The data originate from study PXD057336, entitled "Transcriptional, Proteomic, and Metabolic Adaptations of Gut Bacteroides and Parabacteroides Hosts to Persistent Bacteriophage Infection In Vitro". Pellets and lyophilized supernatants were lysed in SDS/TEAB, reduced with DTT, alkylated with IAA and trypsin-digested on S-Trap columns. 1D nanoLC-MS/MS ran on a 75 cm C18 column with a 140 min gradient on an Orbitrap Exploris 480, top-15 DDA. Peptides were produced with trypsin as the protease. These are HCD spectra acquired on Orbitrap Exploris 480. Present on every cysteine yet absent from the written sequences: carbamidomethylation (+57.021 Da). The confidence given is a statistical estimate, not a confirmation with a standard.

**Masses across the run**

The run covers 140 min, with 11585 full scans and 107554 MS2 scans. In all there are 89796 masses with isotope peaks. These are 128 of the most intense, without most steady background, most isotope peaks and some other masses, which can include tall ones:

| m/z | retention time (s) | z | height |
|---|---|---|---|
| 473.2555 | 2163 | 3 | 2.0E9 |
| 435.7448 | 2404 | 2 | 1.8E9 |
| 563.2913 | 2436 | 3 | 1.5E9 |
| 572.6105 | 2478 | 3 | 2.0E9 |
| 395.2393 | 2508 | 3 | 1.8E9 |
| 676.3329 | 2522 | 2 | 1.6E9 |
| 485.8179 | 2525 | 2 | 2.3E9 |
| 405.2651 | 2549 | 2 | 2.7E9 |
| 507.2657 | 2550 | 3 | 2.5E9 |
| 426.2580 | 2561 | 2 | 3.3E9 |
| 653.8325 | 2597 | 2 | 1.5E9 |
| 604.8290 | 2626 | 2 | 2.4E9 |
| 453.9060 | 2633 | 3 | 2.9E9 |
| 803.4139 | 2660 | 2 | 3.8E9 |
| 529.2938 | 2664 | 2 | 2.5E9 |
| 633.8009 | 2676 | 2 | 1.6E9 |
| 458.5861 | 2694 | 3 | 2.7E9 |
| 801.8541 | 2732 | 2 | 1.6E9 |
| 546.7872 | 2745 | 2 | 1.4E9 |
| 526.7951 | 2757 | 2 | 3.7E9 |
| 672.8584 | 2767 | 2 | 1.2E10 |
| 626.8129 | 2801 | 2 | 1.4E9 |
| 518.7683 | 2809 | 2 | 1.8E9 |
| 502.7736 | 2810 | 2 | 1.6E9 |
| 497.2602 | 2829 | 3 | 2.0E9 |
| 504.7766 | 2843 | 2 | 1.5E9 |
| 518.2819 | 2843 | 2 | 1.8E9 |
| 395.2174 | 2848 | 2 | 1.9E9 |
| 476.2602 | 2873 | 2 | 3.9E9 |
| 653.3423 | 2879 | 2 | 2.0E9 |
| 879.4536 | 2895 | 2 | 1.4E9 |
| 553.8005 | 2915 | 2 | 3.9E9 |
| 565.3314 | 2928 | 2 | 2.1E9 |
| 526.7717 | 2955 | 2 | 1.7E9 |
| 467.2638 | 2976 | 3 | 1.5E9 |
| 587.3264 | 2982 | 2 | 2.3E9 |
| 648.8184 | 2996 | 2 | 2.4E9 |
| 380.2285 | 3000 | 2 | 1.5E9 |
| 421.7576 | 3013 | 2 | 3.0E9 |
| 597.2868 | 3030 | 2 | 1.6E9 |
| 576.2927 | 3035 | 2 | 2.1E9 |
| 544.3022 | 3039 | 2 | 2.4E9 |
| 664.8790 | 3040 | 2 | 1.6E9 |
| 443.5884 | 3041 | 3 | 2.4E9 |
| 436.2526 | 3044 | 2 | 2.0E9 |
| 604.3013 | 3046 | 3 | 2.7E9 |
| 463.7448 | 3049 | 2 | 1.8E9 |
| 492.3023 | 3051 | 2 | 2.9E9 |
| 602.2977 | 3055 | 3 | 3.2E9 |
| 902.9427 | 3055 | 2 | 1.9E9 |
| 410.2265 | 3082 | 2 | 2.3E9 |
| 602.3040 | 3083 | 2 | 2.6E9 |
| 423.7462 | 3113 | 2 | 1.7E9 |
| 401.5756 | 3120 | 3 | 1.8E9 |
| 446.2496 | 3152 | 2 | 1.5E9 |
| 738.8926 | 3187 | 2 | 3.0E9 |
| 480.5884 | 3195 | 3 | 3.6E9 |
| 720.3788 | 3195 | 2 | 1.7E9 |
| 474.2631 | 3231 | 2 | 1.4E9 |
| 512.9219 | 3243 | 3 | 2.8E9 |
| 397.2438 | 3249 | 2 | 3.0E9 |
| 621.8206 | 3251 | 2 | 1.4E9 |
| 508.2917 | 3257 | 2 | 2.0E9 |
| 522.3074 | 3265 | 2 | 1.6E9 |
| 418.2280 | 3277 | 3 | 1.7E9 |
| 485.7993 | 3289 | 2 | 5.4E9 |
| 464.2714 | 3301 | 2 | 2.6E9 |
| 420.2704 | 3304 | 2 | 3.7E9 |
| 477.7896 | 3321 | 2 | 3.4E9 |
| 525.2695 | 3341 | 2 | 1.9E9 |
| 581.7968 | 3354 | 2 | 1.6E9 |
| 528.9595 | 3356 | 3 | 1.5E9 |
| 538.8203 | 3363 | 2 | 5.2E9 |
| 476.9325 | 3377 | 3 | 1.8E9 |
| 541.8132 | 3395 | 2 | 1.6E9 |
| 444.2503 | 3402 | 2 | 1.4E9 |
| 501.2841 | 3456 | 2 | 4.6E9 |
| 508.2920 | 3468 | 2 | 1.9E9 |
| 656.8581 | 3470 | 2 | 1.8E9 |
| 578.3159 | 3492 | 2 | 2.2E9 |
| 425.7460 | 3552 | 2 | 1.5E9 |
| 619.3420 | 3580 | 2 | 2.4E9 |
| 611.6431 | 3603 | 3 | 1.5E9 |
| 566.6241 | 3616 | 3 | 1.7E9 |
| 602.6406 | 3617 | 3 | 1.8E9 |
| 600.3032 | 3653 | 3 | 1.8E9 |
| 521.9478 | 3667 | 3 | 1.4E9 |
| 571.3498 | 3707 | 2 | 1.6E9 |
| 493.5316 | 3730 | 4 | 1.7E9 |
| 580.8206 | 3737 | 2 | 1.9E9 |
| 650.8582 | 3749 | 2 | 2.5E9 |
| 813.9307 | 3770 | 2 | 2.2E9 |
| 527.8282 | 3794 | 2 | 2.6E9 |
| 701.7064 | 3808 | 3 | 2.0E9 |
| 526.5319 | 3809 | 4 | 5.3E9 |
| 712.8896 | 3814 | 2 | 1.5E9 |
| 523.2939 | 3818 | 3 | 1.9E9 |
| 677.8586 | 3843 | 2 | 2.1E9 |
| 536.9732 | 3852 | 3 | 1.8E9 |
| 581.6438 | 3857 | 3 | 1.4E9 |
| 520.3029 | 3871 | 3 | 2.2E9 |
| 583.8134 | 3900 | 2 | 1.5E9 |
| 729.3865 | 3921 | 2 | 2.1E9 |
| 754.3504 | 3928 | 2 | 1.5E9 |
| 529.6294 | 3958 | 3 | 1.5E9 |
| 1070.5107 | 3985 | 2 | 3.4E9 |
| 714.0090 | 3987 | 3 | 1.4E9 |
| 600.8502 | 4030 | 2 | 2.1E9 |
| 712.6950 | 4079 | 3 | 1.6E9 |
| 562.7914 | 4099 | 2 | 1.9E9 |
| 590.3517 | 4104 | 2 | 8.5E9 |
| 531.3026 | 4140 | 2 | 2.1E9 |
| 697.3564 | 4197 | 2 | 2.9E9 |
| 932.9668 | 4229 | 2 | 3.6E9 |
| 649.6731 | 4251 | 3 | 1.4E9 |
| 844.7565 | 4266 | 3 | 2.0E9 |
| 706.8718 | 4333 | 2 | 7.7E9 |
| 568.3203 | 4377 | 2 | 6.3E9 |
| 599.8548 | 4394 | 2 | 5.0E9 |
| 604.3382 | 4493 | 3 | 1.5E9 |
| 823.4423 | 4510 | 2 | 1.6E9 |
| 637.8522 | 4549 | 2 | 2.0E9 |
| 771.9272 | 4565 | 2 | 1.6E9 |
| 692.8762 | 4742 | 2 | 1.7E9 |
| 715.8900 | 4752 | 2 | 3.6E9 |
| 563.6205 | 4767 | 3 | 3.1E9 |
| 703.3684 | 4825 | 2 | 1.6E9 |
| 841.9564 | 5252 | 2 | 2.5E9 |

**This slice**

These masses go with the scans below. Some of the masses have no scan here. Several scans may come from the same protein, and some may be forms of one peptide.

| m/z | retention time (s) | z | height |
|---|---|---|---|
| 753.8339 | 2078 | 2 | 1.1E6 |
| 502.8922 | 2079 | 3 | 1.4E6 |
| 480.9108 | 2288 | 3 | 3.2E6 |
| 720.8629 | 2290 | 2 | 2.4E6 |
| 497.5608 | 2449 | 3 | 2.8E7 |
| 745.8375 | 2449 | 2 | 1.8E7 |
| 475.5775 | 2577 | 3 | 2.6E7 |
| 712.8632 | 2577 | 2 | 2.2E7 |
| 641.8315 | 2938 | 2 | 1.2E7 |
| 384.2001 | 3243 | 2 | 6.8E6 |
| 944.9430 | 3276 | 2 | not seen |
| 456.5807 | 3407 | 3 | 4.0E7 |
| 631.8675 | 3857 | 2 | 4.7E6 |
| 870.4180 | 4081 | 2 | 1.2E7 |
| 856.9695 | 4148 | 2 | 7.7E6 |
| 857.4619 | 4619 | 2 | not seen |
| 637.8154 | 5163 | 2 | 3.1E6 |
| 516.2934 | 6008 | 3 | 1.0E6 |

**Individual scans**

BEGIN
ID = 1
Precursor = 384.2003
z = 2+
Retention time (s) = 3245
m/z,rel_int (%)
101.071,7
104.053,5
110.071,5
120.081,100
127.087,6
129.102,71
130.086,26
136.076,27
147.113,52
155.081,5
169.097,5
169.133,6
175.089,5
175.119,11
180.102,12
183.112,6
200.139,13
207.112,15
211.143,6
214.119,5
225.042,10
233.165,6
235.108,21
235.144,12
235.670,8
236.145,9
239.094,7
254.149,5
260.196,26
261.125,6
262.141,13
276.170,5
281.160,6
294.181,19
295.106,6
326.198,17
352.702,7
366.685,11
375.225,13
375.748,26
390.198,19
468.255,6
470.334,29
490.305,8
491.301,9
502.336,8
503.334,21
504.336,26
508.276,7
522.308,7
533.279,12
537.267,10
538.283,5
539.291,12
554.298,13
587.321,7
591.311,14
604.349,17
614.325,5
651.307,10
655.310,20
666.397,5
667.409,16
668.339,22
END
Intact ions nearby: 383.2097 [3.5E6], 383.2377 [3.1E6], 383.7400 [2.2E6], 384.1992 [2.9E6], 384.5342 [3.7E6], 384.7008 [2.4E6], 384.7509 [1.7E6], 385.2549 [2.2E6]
Peak labels: none
Matches: unidentified

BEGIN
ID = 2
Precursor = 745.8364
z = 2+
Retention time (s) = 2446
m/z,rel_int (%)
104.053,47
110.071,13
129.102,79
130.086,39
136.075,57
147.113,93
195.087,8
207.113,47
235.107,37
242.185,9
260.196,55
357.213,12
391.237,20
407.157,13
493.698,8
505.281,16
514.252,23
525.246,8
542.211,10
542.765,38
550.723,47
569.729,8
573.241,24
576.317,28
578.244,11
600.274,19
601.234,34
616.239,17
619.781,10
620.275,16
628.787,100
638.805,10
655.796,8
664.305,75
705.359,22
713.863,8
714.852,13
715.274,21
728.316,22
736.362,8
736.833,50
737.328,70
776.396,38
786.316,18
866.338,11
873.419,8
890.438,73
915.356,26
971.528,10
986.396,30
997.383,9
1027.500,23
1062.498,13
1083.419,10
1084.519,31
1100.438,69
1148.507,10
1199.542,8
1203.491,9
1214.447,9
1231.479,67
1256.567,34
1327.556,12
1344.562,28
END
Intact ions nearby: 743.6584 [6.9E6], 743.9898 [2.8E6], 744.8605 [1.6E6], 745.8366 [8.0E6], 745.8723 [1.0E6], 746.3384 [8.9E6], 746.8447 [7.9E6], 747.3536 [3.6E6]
Peak labels: 104.053 (Imm-M), 110.071 (Imm-H), 129.102 (y1-H2O), 130.086 (y1-NH3), 136.075 (Imm-Y), 147.113 (y1), 195.087 (int GH), 207.113 (a2), 235.107 (b2), 242.185 (y2-H2O), 260.196 (y2), 391.237 (y3), 407.157 (b4), 493.698 (b10 2+), 505.281 (y4), 514.252 (y9 2+), 542.211 (b11-NH3 2+), 542.765 (y10 2+), 550.723 (b11 2+), 573.241 (a6), 576.317 (y5), 600.274 (y11 2+), 601.234 (b6), 616.239 (b12 2+), 619.781 (y12-H2O 2+), 620.275 (y12-NH3 2+), 628.787 (y12 2+), 655.796 (y13-NH3 2+), 664.305 (y13 2+), 705.359 (y6), 715.274 (b7), 736.833 (precursor-H2O 2+), 737.328 (precursor-NH3 2+), 776.396 (y7), 786.316 (b8), 873.419 (y8-NH3), 890.438 (y8), 915.356 (b9), 986.396 (b10), 1027.500 (y9), 1083.419 (b11-NH3), 1084.519 (y10), 1100.438 (b11), 1199.542 (y11), 1214.447 (b12-NH3), 1231.479 (b12), 1256.567 (y12), 1344.562 (b13)
Matches:
  YAGDGHNAEANMLK, probability 99%
Source protein: dITP/XTP pyrophosphatase (DW712_21985, A0A139LIV8, Bacteroides intestinalis)

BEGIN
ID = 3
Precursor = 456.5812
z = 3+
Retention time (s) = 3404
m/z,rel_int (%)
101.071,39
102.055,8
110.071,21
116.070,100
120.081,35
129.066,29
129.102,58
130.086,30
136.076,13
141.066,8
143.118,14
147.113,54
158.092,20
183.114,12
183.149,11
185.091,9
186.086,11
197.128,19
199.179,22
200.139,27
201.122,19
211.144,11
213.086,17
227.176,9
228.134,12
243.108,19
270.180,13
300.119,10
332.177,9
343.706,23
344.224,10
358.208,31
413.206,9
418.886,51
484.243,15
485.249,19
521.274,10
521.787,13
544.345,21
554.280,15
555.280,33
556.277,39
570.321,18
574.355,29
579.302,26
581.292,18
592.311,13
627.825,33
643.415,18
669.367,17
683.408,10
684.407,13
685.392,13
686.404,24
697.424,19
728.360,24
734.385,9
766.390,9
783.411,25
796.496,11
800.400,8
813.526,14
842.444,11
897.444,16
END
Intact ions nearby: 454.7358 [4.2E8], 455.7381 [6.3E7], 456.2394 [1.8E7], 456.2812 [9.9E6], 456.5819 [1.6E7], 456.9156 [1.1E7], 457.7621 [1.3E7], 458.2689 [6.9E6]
Peak labels: 110.071 (Imm-H), 129.102 (y1-H2O), 130.086 (y1-NH3), 136.076 (Imm-Y), 147.113 (y1), 183.149 (a2), 211.144 (b2), 300.119 (int PDS), 358.208 (y3), 413.206 (b4), 418.886 (y11 3+), 485.249 (int LHAY), 521.274 (y4), 521.787 (y9 2+), 579.302 (y10 2+), 592.311 (y5), 627.825 (y11 2+), 842.444 (y7)
Matches:
  IPDSILHAYPNK, probability 99%
Source protein: Phosphoribosylglycinamide formyltransferase (purN, A0A3E4IPN5, Bacteroides intestinalis)

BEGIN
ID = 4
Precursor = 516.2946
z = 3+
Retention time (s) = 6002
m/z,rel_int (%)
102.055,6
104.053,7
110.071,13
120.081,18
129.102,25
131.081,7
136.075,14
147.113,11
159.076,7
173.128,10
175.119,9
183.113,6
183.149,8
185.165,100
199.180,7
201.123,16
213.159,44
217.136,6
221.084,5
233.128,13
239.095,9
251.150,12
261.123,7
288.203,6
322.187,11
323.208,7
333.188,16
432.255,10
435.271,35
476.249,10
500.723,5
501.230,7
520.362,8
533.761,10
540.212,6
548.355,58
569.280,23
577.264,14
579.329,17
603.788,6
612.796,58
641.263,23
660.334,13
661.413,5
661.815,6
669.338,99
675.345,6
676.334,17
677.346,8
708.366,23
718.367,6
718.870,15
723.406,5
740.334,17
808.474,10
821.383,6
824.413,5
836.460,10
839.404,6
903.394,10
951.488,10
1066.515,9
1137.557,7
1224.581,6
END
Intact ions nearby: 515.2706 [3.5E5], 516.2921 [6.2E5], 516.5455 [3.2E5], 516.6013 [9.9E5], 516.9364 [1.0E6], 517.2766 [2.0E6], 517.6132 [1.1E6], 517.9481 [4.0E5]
Peak labels: none
Matches: none found
Some peaks fit a peptide that may have been co-isolated: LVLSADDKEFVGTR [z=3] - 175.119 (y1), 213.159 (b2), 333.188 (y3), 432.255 (y4), 579.329 (y5), 708.366 (y6), 836.460 (y7), 951.488 (y8), 1066.515 (y9), 1137.557 (y10), 1224.581 (y11)

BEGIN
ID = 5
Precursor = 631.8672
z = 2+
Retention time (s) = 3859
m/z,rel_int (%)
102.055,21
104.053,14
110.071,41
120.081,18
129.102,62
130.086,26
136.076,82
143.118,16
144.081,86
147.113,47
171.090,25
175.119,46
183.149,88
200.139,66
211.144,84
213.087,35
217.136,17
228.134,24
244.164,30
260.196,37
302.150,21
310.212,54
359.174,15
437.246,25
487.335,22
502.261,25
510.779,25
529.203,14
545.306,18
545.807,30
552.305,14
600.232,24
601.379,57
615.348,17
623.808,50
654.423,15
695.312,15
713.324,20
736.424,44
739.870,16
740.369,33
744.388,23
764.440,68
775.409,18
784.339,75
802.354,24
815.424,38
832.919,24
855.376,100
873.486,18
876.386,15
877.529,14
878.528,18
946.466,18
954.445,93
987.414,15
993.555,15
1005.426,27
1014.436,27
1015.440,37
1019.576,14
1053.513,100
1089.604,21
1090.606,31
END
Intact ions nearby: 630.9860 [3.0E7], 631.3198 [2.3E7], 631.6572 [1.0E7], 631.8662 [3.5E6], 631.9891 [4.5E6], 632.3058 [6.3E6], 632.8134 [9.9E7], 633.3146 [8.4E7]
Peak labels: 104.053 (Imm-M), 110.071 (Imm-H), 129.102 (y1-H2O), 130.086 (y1-NH3), 147.113 (y1), 217.136 (a2), 244.164 (y2), 359.174 (b3), 654.423 (y6), 1019.576 (b9)
Matches:
  MINIHPSLLPK, probability 65%
Source protein: Phosphoribosylglycinamide formyltransferase (purN, A0A3E4IPN5, Bacteroides intestinalis), if the peptide is right
Probably co-isolated: EDFHAIYELK [z=2] - 260.196 (y2), 529.203 (b4), 552.305 (y4), 713.324 (b6), 736.424 (y6), 873.486 (y7), 876.386 (b7), 1005.426 (b8)

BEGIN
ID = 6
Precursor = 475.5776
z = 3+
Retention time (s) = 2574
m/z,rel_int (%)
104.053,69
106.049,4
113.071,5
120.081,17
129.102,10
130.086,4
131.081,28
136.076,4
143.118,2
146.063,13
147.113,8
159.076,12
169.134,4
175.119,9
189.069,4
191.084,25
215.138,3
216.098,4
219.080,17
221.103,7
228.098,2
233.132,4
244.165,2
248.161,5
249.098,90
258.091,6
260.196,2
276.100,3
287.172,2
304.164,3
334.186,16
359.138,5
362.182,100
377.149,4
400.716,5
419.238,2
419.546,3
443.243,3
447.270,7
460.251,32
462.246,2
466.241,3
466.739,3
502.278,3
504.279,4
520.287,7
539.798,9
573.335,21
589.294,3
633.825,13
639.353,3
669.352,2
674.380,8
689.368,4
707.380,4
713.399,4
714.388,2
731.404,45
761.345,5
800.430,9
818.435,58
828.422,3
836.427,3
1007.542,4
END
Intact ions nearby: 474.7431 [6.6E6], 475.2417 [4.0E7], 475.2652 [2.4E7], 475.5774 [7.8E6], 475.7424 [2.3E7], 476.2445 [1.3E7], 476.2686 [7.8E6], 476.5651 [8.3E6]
Peak labels: 104.053 (Imm-M), 120.081 (Imm-F), 129.102 (y1-H2O), 130.086 (y1-NH3), 131.081 (a2), 147.113 (y1), 159.076 (b2), 216.098 (b3), 248.161 (y2), 504.279 (y9 2+), 539.798 (y10 2+), 589.294 (b12 2+), 633.825 (y12 2+), 669.352 (y13 2+), 1007.542 (y9)
Matches:
  SAGMAGGKQEFLTK, probability 99%
Source protein: Outer membrane protein beta-barrel domain-containing protein (DWX27_12900, A0A3E4KWF8, Bacteroides intestinalis)
Probably co-isolated: MSGTIGVER [z=2] - 175.119 (y1), 219.080 (b2), 276.100 (b3), 377.149 (b4), 460.251 (y4), 573.335 (y5), 674.380 (y6), 731.404 (y7), 818.435 (y8)

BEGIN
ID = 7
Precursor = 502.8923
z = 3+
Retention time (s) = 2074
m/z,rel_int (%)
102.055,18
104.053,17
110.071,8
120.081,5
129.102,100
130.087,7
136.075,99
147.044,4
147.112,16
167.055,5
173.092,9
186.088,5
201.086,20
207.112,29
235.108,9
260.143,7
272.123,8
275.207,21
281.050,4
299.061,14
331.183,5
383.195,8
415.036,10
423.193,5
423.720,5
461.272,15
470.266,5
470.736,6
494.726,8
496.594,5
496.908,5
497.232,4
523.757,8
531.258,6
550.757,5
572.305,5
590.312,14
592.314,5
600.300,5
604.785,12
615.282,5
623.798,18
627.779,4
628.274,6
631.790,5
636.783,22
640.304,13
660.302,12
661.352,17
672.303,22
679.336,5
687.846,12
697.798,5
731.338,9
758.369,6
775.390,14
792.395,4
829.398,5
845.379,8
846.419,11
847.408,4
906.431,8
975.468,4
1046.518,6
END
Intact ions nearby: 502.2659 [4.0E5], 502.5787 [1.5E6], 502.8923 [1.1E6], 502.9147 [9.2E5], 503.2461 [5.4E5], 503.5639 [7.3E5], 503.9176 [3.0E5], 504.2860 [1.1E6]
Compared with scan 2, the neutral mass is about 16.00 Da heavier. Shared peaks include scan 2's b2 and y1. Moved by the same mass, divided by the ion's charge: scan 2's y5 to 592.314, y7 to 792.395, y8 to 906.431, y10 2+ to 550.757, y12 2+ to 636.783.
Peak labels: 102.055 (Imm-E), 104.053 (Imm-M), 110.071 (Imm-H), 129.102 (y1-H2O), 130.087 (y1-NH3), 136.075 (Imm-Y), 147.112 (y1), 207.112 (a2), 235.108 (b2), 272.123 (int AEA), 550.757 (y10 2+), 592.314 (y5), 604.785 (y12-CH4SO 2+), 627.779 (y12-H2O 2+), 628.274 (y12-NH3 2+), 636.783 (y12 2+), 640.304 (y13-CH4SO 2+), 672.303 (y13 2+), 792.395 (y7), 906.431 (y8)
Matches:
  YAGDGHNAEANM[Oxidation]LK, probability 99%
Source protein: dITP/XTP pyrophosphatase (DW712_21985, A0A139LIV8, Bacteroides intestinalis)

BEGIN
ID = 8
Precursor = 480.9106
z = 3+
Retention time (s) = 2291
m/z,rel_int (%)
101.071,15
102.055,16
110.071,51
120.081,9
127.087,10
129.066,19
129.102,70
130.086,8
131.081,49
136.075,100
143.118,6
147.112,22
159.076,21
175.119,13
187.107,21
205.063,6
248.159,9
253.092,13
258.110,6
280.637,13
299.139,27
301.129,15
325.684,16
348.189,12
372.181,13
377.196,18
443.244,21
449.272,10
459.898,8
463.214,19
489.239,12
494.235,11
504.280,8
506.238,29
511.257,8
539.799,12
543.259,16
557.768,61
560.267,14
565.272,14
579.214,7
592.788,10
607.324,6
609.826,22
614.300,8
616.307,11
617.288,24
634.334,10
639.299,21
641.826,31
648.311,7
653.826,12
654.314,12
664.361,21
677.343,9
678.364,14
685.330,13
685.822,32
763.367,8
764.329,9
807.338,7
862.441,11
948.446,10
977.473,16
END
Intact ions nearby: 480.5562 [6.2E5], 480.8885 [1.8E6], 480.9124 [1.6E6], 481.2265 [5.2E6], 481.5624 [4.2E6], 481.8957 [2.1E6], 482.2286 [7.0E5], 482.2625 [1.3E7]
Compared with scan 6, the neutral mass is about 16.00 Da heavier. Recurring here: scan 6's b2, y1, y2, y9 2+ and y10 2+. Moved by the same mass, divided by the ion's charge: scan 6's y12 2+ to 641.826, y13 2+ to 677.343.
Peak labels: 101.071 (Imm-Q), 102.055 (Imm-E), 120.081 (Imm-F), 129.102 (y1-H2O), 130.086 (y1-NH3), 131.081 (a2), 147.112 (y1), 159.076 (b2), 248.159 (y2), 504.280 (y9 2+), 539.799 (y10 2+), 609.826 (y12-CH4SO 2+), 639.299 (b13-NH3 2+), 641.826 (y12 2+), 677.343 (y13 2+)
Matches:
  SAGM[Oxidation]AGGKQEFLTK, probability 90%
Source protein: Outer membrane protein beta-barrel domain-containing protein (DWX27_12900, A0A3E4KWF8, Bacteroides intestinalis)
Probably co-isolated: YYHDVEKEAMR [z=3] - 175.119 (y1), 377.196 (y3), 506.238 (y4), 634.334 (y5), 862.441 (y7), 977.473 (y8)

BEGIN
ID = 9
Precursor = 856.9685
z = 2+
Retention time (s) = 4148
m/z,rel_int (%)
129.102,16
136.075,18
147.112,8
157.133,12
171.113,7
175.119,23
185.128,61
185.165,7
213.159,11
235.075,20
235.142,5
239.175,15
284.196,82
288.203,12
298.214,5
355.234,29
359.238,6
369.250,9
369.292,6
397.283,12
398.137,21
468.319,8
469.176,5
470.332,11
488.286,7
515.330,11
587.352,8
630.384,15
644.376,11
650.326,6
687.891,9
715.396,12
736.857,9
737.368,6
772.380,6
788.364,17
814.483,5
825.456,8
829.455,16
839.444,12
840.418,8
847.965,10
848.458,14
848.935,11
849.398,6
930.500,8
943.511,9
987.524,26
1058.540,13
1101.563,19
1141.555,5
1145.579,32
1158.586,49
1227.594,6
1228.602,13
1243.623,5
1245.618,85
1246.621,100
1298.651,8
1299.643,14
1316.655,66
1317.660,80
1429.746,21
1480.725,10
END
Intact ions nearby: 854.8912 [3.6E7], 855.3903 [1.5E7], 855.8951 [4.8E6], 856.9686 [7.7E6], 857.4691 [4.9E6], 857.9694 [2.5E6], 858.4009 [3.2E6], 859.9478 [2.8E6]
Peak labels: 157.133 (a2), 171.113 (int AV), 175.119 (y1), 185.128 (b2), 185.165 (int VL-CO), 213.159 (int VL), 284.196 (b3), 288.203 (y2), 355.234 (int AVLA), 397.283 (b4), 468.319 (b5), 515.330 (y4), 644.376 (y5), 829.455 (y7), 847.965 (precursor-H2O 2+), 848.458 (precursor-NH3 2+), 930.500 (y8), 987.524 (y9), 1101.563 (y10), 1141.555 (y11-NH3), 1158.586 (y11), 1228.602 (y12-NH3), 1245.618 (y12), 1246.621 (y12 13C), 1298.651 (y13-H2O), 1316.655 (y13), 1317.660 (y13 13C), 1429.746 (y14)
Matches:
  IAVLASGNGTNAENIIR, probability 99%
Source protein: Phosphoribosylglycinamide formyltransferase (purN, A0A3E4IPN5, Bacteroides intestinalis)

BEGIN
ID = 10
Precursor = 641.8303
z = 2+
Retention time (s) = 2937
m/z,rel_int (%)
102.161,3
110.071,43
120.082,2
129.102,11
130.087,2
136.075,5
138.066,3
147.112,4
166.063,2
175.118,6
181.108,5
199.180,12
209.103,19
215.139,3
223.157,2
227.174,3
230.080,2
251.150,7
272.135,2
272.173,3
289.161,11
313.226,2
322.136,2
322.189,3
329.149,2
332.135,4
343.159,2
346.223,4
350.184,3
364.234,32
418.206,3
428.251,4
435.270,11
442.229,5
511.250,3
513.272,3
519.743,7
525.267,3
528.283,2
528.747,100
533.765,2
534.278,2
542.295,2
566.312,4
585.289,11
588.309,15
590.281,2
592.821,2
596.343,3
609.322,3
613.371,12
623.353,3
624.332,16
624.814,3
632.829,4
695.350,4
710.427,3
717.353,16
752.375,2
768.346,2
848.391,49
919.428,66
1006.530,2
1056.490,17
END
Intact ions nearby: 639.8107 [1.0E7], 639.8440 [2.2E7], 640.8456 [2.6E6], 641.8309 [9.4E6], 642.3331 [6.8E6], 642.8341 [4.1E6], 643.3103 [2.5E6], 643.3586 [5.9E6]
Peak labels: 110.071 (Imm-H), 175.118 (y1), 181.108 (int HA-CO), 199.180 (a2), 209.103 (int HA), 223.157 (int LH-CO), 227.174 (b2), 251.150 (int LH), 272.135 (y2-NH3), 289.161 (y2), 322.189 (int LHA), 346.223 (b3-H2O), 364.234 (b3), 418.206 (y3), 435.270 (b4), 513.272 (y4-H2O), 519.743 (y9-H2O 2+), 528.747 (y9 2+), 566.312 (b5), 585.289 (y10 2+), 588.309 (y5), 632.829 (precursor-H2O 2+), 695.350 (b6), 717.353 (y6), 752.375 (b7), 848.391 (y7), 919.428 (y8), 1056.490 (y9)
Matches:
  LLHAMEGIENR, probability 99%
Source protein: dITP/XTP pyrophosphatase (DW712_21985, A0A139LIV8, Bacteroides intestinalis)

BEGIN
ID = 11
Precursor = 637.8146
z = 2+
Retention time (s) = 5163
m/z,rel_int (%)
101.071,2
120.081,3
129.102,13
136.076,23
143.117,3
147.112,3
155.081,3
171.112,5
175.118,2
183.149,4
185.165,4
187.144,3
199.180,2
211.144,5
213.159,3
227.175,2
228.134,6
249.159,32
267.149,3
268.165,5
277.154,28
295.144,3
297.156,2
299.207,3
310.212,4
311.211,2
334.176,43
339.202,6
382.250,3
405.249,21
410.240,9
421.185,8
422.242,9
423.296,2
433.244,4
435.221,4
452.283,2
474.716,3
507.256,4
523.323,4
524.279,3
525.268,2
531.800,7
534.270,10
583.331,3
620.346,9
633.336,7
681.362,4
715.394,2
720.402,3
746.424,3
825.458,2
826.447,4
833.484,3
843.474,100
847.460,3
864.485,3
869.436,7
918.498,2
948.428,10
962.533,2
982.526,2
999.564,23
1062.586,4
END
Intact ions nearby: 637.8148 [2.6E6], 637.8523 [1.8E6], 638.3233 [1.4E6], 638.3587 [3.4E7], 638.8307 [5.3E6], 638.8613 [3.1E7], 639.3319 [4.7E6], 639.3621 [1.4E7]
Peak labels: 120.081 (Imm-F), 129.102 (y1-H2O), 136.076 (Imm-Y), 143.117 (a2), 147.112 (y1), 171.112 (b2), 228.134 (b3), 474.716 (y7 2+), 948.428 (y7)
Matches:
  GLGVPCFYFSK, probability 90%
Source protein: Phosphoribosylglycinamide formyltransferase (purN, A0A3E4IPN5, Bacteroides intestinalis)

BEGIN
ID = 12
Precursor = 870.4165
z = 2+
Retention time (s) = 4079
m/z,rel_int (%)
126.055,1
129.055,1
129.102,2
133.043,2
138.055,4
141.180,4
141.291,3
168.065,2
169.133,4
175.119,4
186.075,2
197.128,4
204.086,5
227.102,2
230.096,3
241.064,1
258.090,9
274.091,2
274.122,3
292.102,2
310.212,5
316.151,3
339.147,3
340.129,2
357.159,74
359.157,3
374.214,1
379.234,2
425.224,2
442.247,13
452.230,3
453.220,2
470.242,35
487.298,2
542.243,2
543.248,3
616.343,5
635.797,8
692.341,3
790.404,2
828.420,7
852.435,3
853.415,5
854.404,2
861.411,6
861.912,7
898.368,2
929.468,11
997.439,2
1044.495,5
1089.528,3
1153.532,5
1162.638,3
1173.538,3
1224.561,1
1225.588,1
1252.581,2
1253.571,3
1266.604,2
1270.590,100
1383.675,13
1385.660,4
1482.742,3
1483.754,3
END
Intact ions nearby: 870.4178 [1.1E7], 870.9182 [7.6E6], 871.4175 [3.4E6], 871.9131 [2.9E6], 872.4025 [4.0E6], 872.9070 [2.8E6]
Peak labels: 133.043 (a1), 169.133 (int PV-CO), 175.119 (y1), 197.128 (int PV), 227.102 (int PE), 230.096 (a2), 258.090 (b2), 310.212 (int PVL), 339.147 (b3-H2O), 357.159 (b3), 374.214 (y3), 442.247 (a4), 452.230 (b4-H2O), 470.242 (b4), 487.298 (y4), 616.343 (y5), 635.797 (y11 2+), 692.341 (y12 2+), 790.404 (y14 2+), 828.420 (y7), 861.411 (precursor-H2O 2+), 861.912 (precursor-H2O 2+ 13C), 929.468 (y8), 1044.495 (y9), 1173.538 (y10), 1252.581 (y11-H2O), 1253.571 (y11-NH3), 1270.590 (y11), 1383.675 (y12), 1482.742 (y13), 1483.754 (y13 13C)
Matches:
  CPVLPEDTPDELAQR, probability 99%
Source protein: Phosphoribosylglycinamide formyltransferase (purN, A0A3E4IPN5, Bacteroides intestinalis)

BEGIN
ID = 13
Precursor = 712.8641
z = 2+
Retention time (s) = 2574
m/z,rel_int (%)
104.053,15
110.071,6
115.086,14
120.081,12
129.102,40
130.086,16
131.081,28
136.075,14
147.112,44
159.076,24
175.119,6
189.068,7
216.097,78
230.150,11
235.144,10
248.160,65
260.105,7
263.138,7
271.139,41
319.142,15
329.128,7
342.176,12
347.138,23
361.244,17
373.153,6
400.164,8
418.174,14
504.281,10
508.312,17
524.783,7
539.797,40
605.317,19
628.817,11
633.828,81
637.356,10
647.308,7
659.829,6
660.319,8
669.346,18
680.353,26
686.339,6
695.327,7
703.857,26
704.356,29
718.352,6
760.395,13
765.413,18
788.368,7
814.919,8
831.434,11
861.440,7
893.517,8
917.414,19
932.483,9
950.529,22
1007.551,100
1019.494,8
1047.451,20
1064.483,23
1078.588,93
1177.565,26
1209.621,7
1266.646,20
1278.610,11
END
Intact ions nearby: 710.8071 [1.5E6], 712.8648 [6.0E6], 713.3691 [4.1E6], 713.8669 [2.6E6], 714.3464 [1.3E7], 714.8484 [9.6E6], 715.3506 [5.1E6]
Same neutral mass as scan 6, at another charge and at about the same time. Shared peaks include scan 6's b3, y1, y2, y9, y9 2+, y10 2+, y12 2+ and y13 2+.
Peak labels: 104.053 (Imm-M), 120.081 (Imm-F), 129.102 (y1-H2O), 130.086 (y1-NH3), 131.081 (a2), 147.112 (y1), 159.076 (b2), 189.068 (int GM), 216.097 (b3), 230.150 (y2-H2O), 248.160 (y2), 260.105 (int AGM), 319.142 (a4), 329.128 (b4-H2O), 347.138 (b4), 361.244 (y3), 400.164 (b5-H2O), 418.174 (b5), 504.281 (y9 2+), 508.312 (y4), 539.797 (y10 2+), 605.317 (y11 2+), 633.828 (y12 2+), 637.356 (y5), 669.346 (y13 2+), 703.857 (precursor-H2O 2+), 704.356 (precursor-H2O 2+ 13C), 765.413 (y6), 788.368 (b9), 917.414 (b10), 950.529 (y8), 1007.551 (y9), 1047.451 (b11-NH3), 1064.483 (b11), 1078.588 (y10), 1177.565 (b12), 1209.621 (y11), 1266.646 (y12), 1278.610 (b13)
Matches:
  SAGMAGGKQEFLTK, probability 99%
Source protein: Outer membrane protein beta-barrel domain-containing protein (DWX27_12900, A0A3E4KWF8, Bacteroides intestinalis)

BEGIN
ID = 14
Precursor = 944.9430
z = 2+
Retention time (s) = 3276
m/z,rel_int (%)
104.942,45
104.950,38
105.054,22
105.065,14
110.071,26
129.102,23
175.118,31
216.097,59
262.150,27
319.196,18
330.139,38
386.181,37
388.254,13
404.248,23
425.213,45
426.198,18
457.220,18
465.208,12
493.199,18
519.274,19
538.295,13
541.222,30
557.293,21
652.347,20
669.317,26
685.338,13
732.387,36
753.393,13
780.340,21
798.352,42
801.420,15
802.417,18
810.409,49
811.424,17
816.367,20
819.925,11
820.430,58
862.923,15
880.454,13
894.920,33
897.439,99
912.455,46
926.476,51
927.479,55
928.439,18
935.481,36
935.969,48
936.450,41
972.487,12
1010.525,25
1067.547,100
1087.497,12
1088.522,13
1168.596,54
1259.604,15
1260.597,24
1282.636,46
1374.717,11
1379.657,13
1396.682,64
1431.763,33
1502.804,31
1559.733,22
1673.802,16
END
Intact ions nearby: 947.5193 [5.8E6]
Peak labels: 175.118 (y1), 216.097 (b2), 262.150 (y2), 330.139 (b3), 425.213 (y3), 465.208 (a4), 493.199 (b4), 538.295 (y4), 652.347 (y5), 753.393 (y6), 810.409 (y7), 897.439 (y8), 1010.525 (y9), 1067.547 (y10), 1168.596 (y11), 1282.636 (y12), 1379.657 (y13-NH3), 1396.682 (y13), 1559.733 (y14), 1673.802 (y15)
Matches:
  SQNYNNTGLSGTNIYSR, probability 99%
Source protein: Outer membrane protein beta-barrel domain-containing protein (DWX27_12900, A0A3E4KWF8, Bacteroides intestinalis)

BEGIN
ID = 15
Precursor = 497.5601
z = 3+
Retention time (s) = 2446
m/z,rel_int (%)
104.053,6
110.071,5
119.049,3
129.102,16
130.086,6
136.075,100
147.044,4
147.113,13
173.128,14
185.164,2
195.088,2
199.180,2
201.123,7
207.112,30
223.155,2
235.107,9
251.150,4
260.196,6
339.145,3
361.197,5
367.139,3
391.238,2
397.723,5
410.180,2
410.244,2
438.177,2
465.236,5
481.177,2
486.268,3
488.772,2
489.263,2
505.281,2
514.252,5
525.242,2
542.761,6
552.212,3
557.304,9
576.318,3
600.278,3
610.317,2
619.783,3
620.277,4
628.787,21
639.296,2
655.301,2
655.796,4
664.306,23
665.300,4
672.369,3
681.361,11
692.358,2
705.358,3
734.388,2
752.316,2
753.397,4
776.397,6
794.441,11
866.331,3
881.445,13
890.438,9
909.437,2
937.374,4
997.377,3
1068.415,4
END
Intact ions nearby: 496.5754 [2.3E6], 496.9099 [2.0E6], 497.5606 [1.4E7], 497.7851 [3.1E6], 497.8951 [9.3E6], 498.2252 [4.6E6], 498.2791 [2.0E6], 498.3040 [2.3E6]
Same neutral mass as scan 2, at another charge and at about the same time. Recurring here: scan 2's y6, y7, y8, y9 2+, y10 2+, y11 2+, y12 2+ and y13 2+.
Peak labels: 104.053 (Imm-M), 110.071 (Imm-H), 129.102 (y1-H2O), 130.086 (y1-NH3), 136.075 (Imm-Y), 147.113 (y1), 195.088 (int GH), 207.112 (a2), 235.107 (b2), 260.196 (y2), 391.238 (y3), 505.281 (y4), 514.252 (y9 2+), 542.761 (y10 2+), 576.318 (y5), 600.278 (y11 2+), 619.783 (y12-H2O 2+), 620.277 (y12-NH3 2+), 628.787 (y12 2+), 655.301 (y13-H2O 2+), 655.796 (y13-NH3 2+), 664.306 (y13 2+), 705.358 (y6), 776.397 (y7), 890.438 (y8)
Matches:
  YAGDGHNAEANMLK, probability 99%
Source protein: dITP/XTP pyrophosphatase (DW712_21985, A0A139LIV8, Bacteroides intestinalis)

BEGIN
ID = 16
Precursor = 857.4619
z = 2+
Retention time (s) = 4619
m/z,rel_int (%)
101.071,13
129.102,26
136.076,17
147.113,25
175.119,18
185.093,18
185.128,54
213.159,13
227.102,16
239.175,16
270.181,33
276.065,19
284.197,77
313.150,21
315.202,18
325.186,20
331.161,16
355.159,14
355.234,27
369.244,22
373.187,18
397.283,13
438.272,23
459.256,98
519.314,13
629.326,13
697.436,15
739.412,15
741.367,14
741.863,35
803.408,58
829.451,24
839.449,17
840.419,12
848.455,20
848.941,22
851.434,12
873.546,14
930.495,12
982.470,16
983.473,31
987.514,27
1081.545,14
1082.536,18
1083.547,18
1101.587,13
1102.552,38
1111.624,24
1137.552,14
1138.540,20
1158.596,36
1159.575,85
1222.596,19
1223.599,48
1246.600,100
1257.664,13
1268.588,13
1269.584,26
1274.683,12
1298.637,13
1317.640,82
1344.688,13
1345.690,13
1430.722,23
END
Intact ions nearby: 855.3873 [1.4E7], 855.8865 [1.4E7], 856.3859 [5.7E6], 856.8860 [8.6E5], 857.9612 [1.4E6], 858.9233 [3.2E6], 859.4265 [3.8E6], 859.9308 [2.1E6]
Relative to scan 9, the neutral mass is about 0.99 Da heavier. The peaks in common include that scan's b2, b3, b4, y1, y7, y8 and y9. Moved by the same mass: scan 9's y10 to 1102.552, y11 to 1159.575, y12 to 1246.600, y13 to 1317.640, y14 to 1430.722.
Peak labels: 175.119 (y1), 185.128 (b2), 284.197 (b3), 355.234 (int AVLA), 397.283 (b4), 829.451 (y7), 848.455 (precursor-H2O 2+), 848.941 (precursor-NH3 2+), 930.495 (y8), 987.514 (y9), 1102.552 (y10), 1159.575 (y11), 1246.600 (y12), 1317.640 (y13), 1430.722 (y14)
Matches:
  IAVLASGN[Deamidated]GTNAENIIR, probability 98%
Source protein: Phosphoribosylglycinamide formyltransferase (purN, A0A3E4IPN5, Bacteroides intestinalis)

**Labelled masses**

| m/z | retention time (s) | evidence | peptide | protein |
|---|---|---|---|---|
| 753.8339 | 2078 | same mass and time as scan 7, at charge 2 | YAGDGHNAEANM[Oxidation]LK | dITP/XTP pyrophosphatase (A0A139LIV8) |
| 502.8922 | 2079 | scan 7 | YAGDGHNAEANM[Oxidation]LK | dITP/XTP pyrophosphatase (A0A139LIV8) |
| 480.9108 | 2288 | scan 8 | SAGM[Oxidation]AGGKQEFLTK | Outer membrane protein beta-barrel domain-containing protein (A0A3E4KWF8) |
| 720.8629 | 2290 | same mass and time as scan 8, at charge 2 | SAGM[Oxidation]AGGKQEFLTK | Outer membrane protein beta-barrel domain-containing protein (A0A3E4KWF8) |
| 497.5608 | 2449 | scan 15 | YAGDGHNAEANMLK | dITP/XTP pyrophosphatase (A0A139LIV8) |
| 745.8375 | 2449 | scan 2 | YAGDGHNAEANMLK | dITP/XTP pyrophosphatase (A0A139LIV8) |
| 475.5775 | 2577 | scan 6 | SAGMAGGKQEFLTK | Outer membrane protein beta-barrel domain-containing protein (A0A3E4KWF8) |
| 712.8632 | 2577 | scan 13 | SAGMAGGKQEFLTK | Outer membrane protein beta-barrel domain-containing protein (A0A3E4KWF8) |
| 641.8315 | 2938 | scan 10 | LLHAMEGIENR | dITP/XTP pyrophosphatase (A0A139LIV8) |
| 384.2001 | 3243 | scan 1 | no label | - |
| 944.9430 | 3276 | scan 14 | SQNYNNTGLSGTNIYSR | Outer membrane protein beta-barrel domain-containing protein (A0A3E4KWF8) |
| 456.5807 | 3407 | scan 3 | IPDSILHAYPNK | purN |
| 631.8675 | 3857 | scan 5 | MINIHPSLLPK (uncertain) | purN, if the peptide is right |
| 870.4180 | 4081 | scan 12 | CPVLPEDTPDELAQR | purN |
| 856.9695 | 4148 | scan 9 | IAVLASGNGTNAENIIR | purN |
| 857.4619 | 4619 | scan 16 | IAVLASGN[Deamidated]GTNAENIIR | purN |
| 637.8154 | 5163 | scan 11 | GLGVPCFYFSK | purN |
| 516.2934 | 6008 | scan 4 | no label | - |

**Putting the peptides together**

- Scans 2, 7, 10 and 15: 2 peptides of dITP/XTP pyrophosphatase (DW712_21985, A0A139LIV8, Bacteroides intestinalis). These scans cover residues 89-113 of its 194 residues.
- Scans 3, 9, 11, 12 and 16: 4 peptides of Phosphoribosylglycinamide formyltransferase (purN, A0A3E4IPN5, Bacteroides intestinalis). These scans cover residues 5-21, 49-59, 89-100 and 156-170 of its 191 residues. Scan 5 may belong here too.
- Scans 6, 8, 13 and 14: 2 peptides of Outer membrane protein beta-barrel domain-containing protein (DWX27_12900, A0A3E4KWF8, Bacteroides intestinalis). These scans cover residues 324-337 and 414-430 of its 443 residues.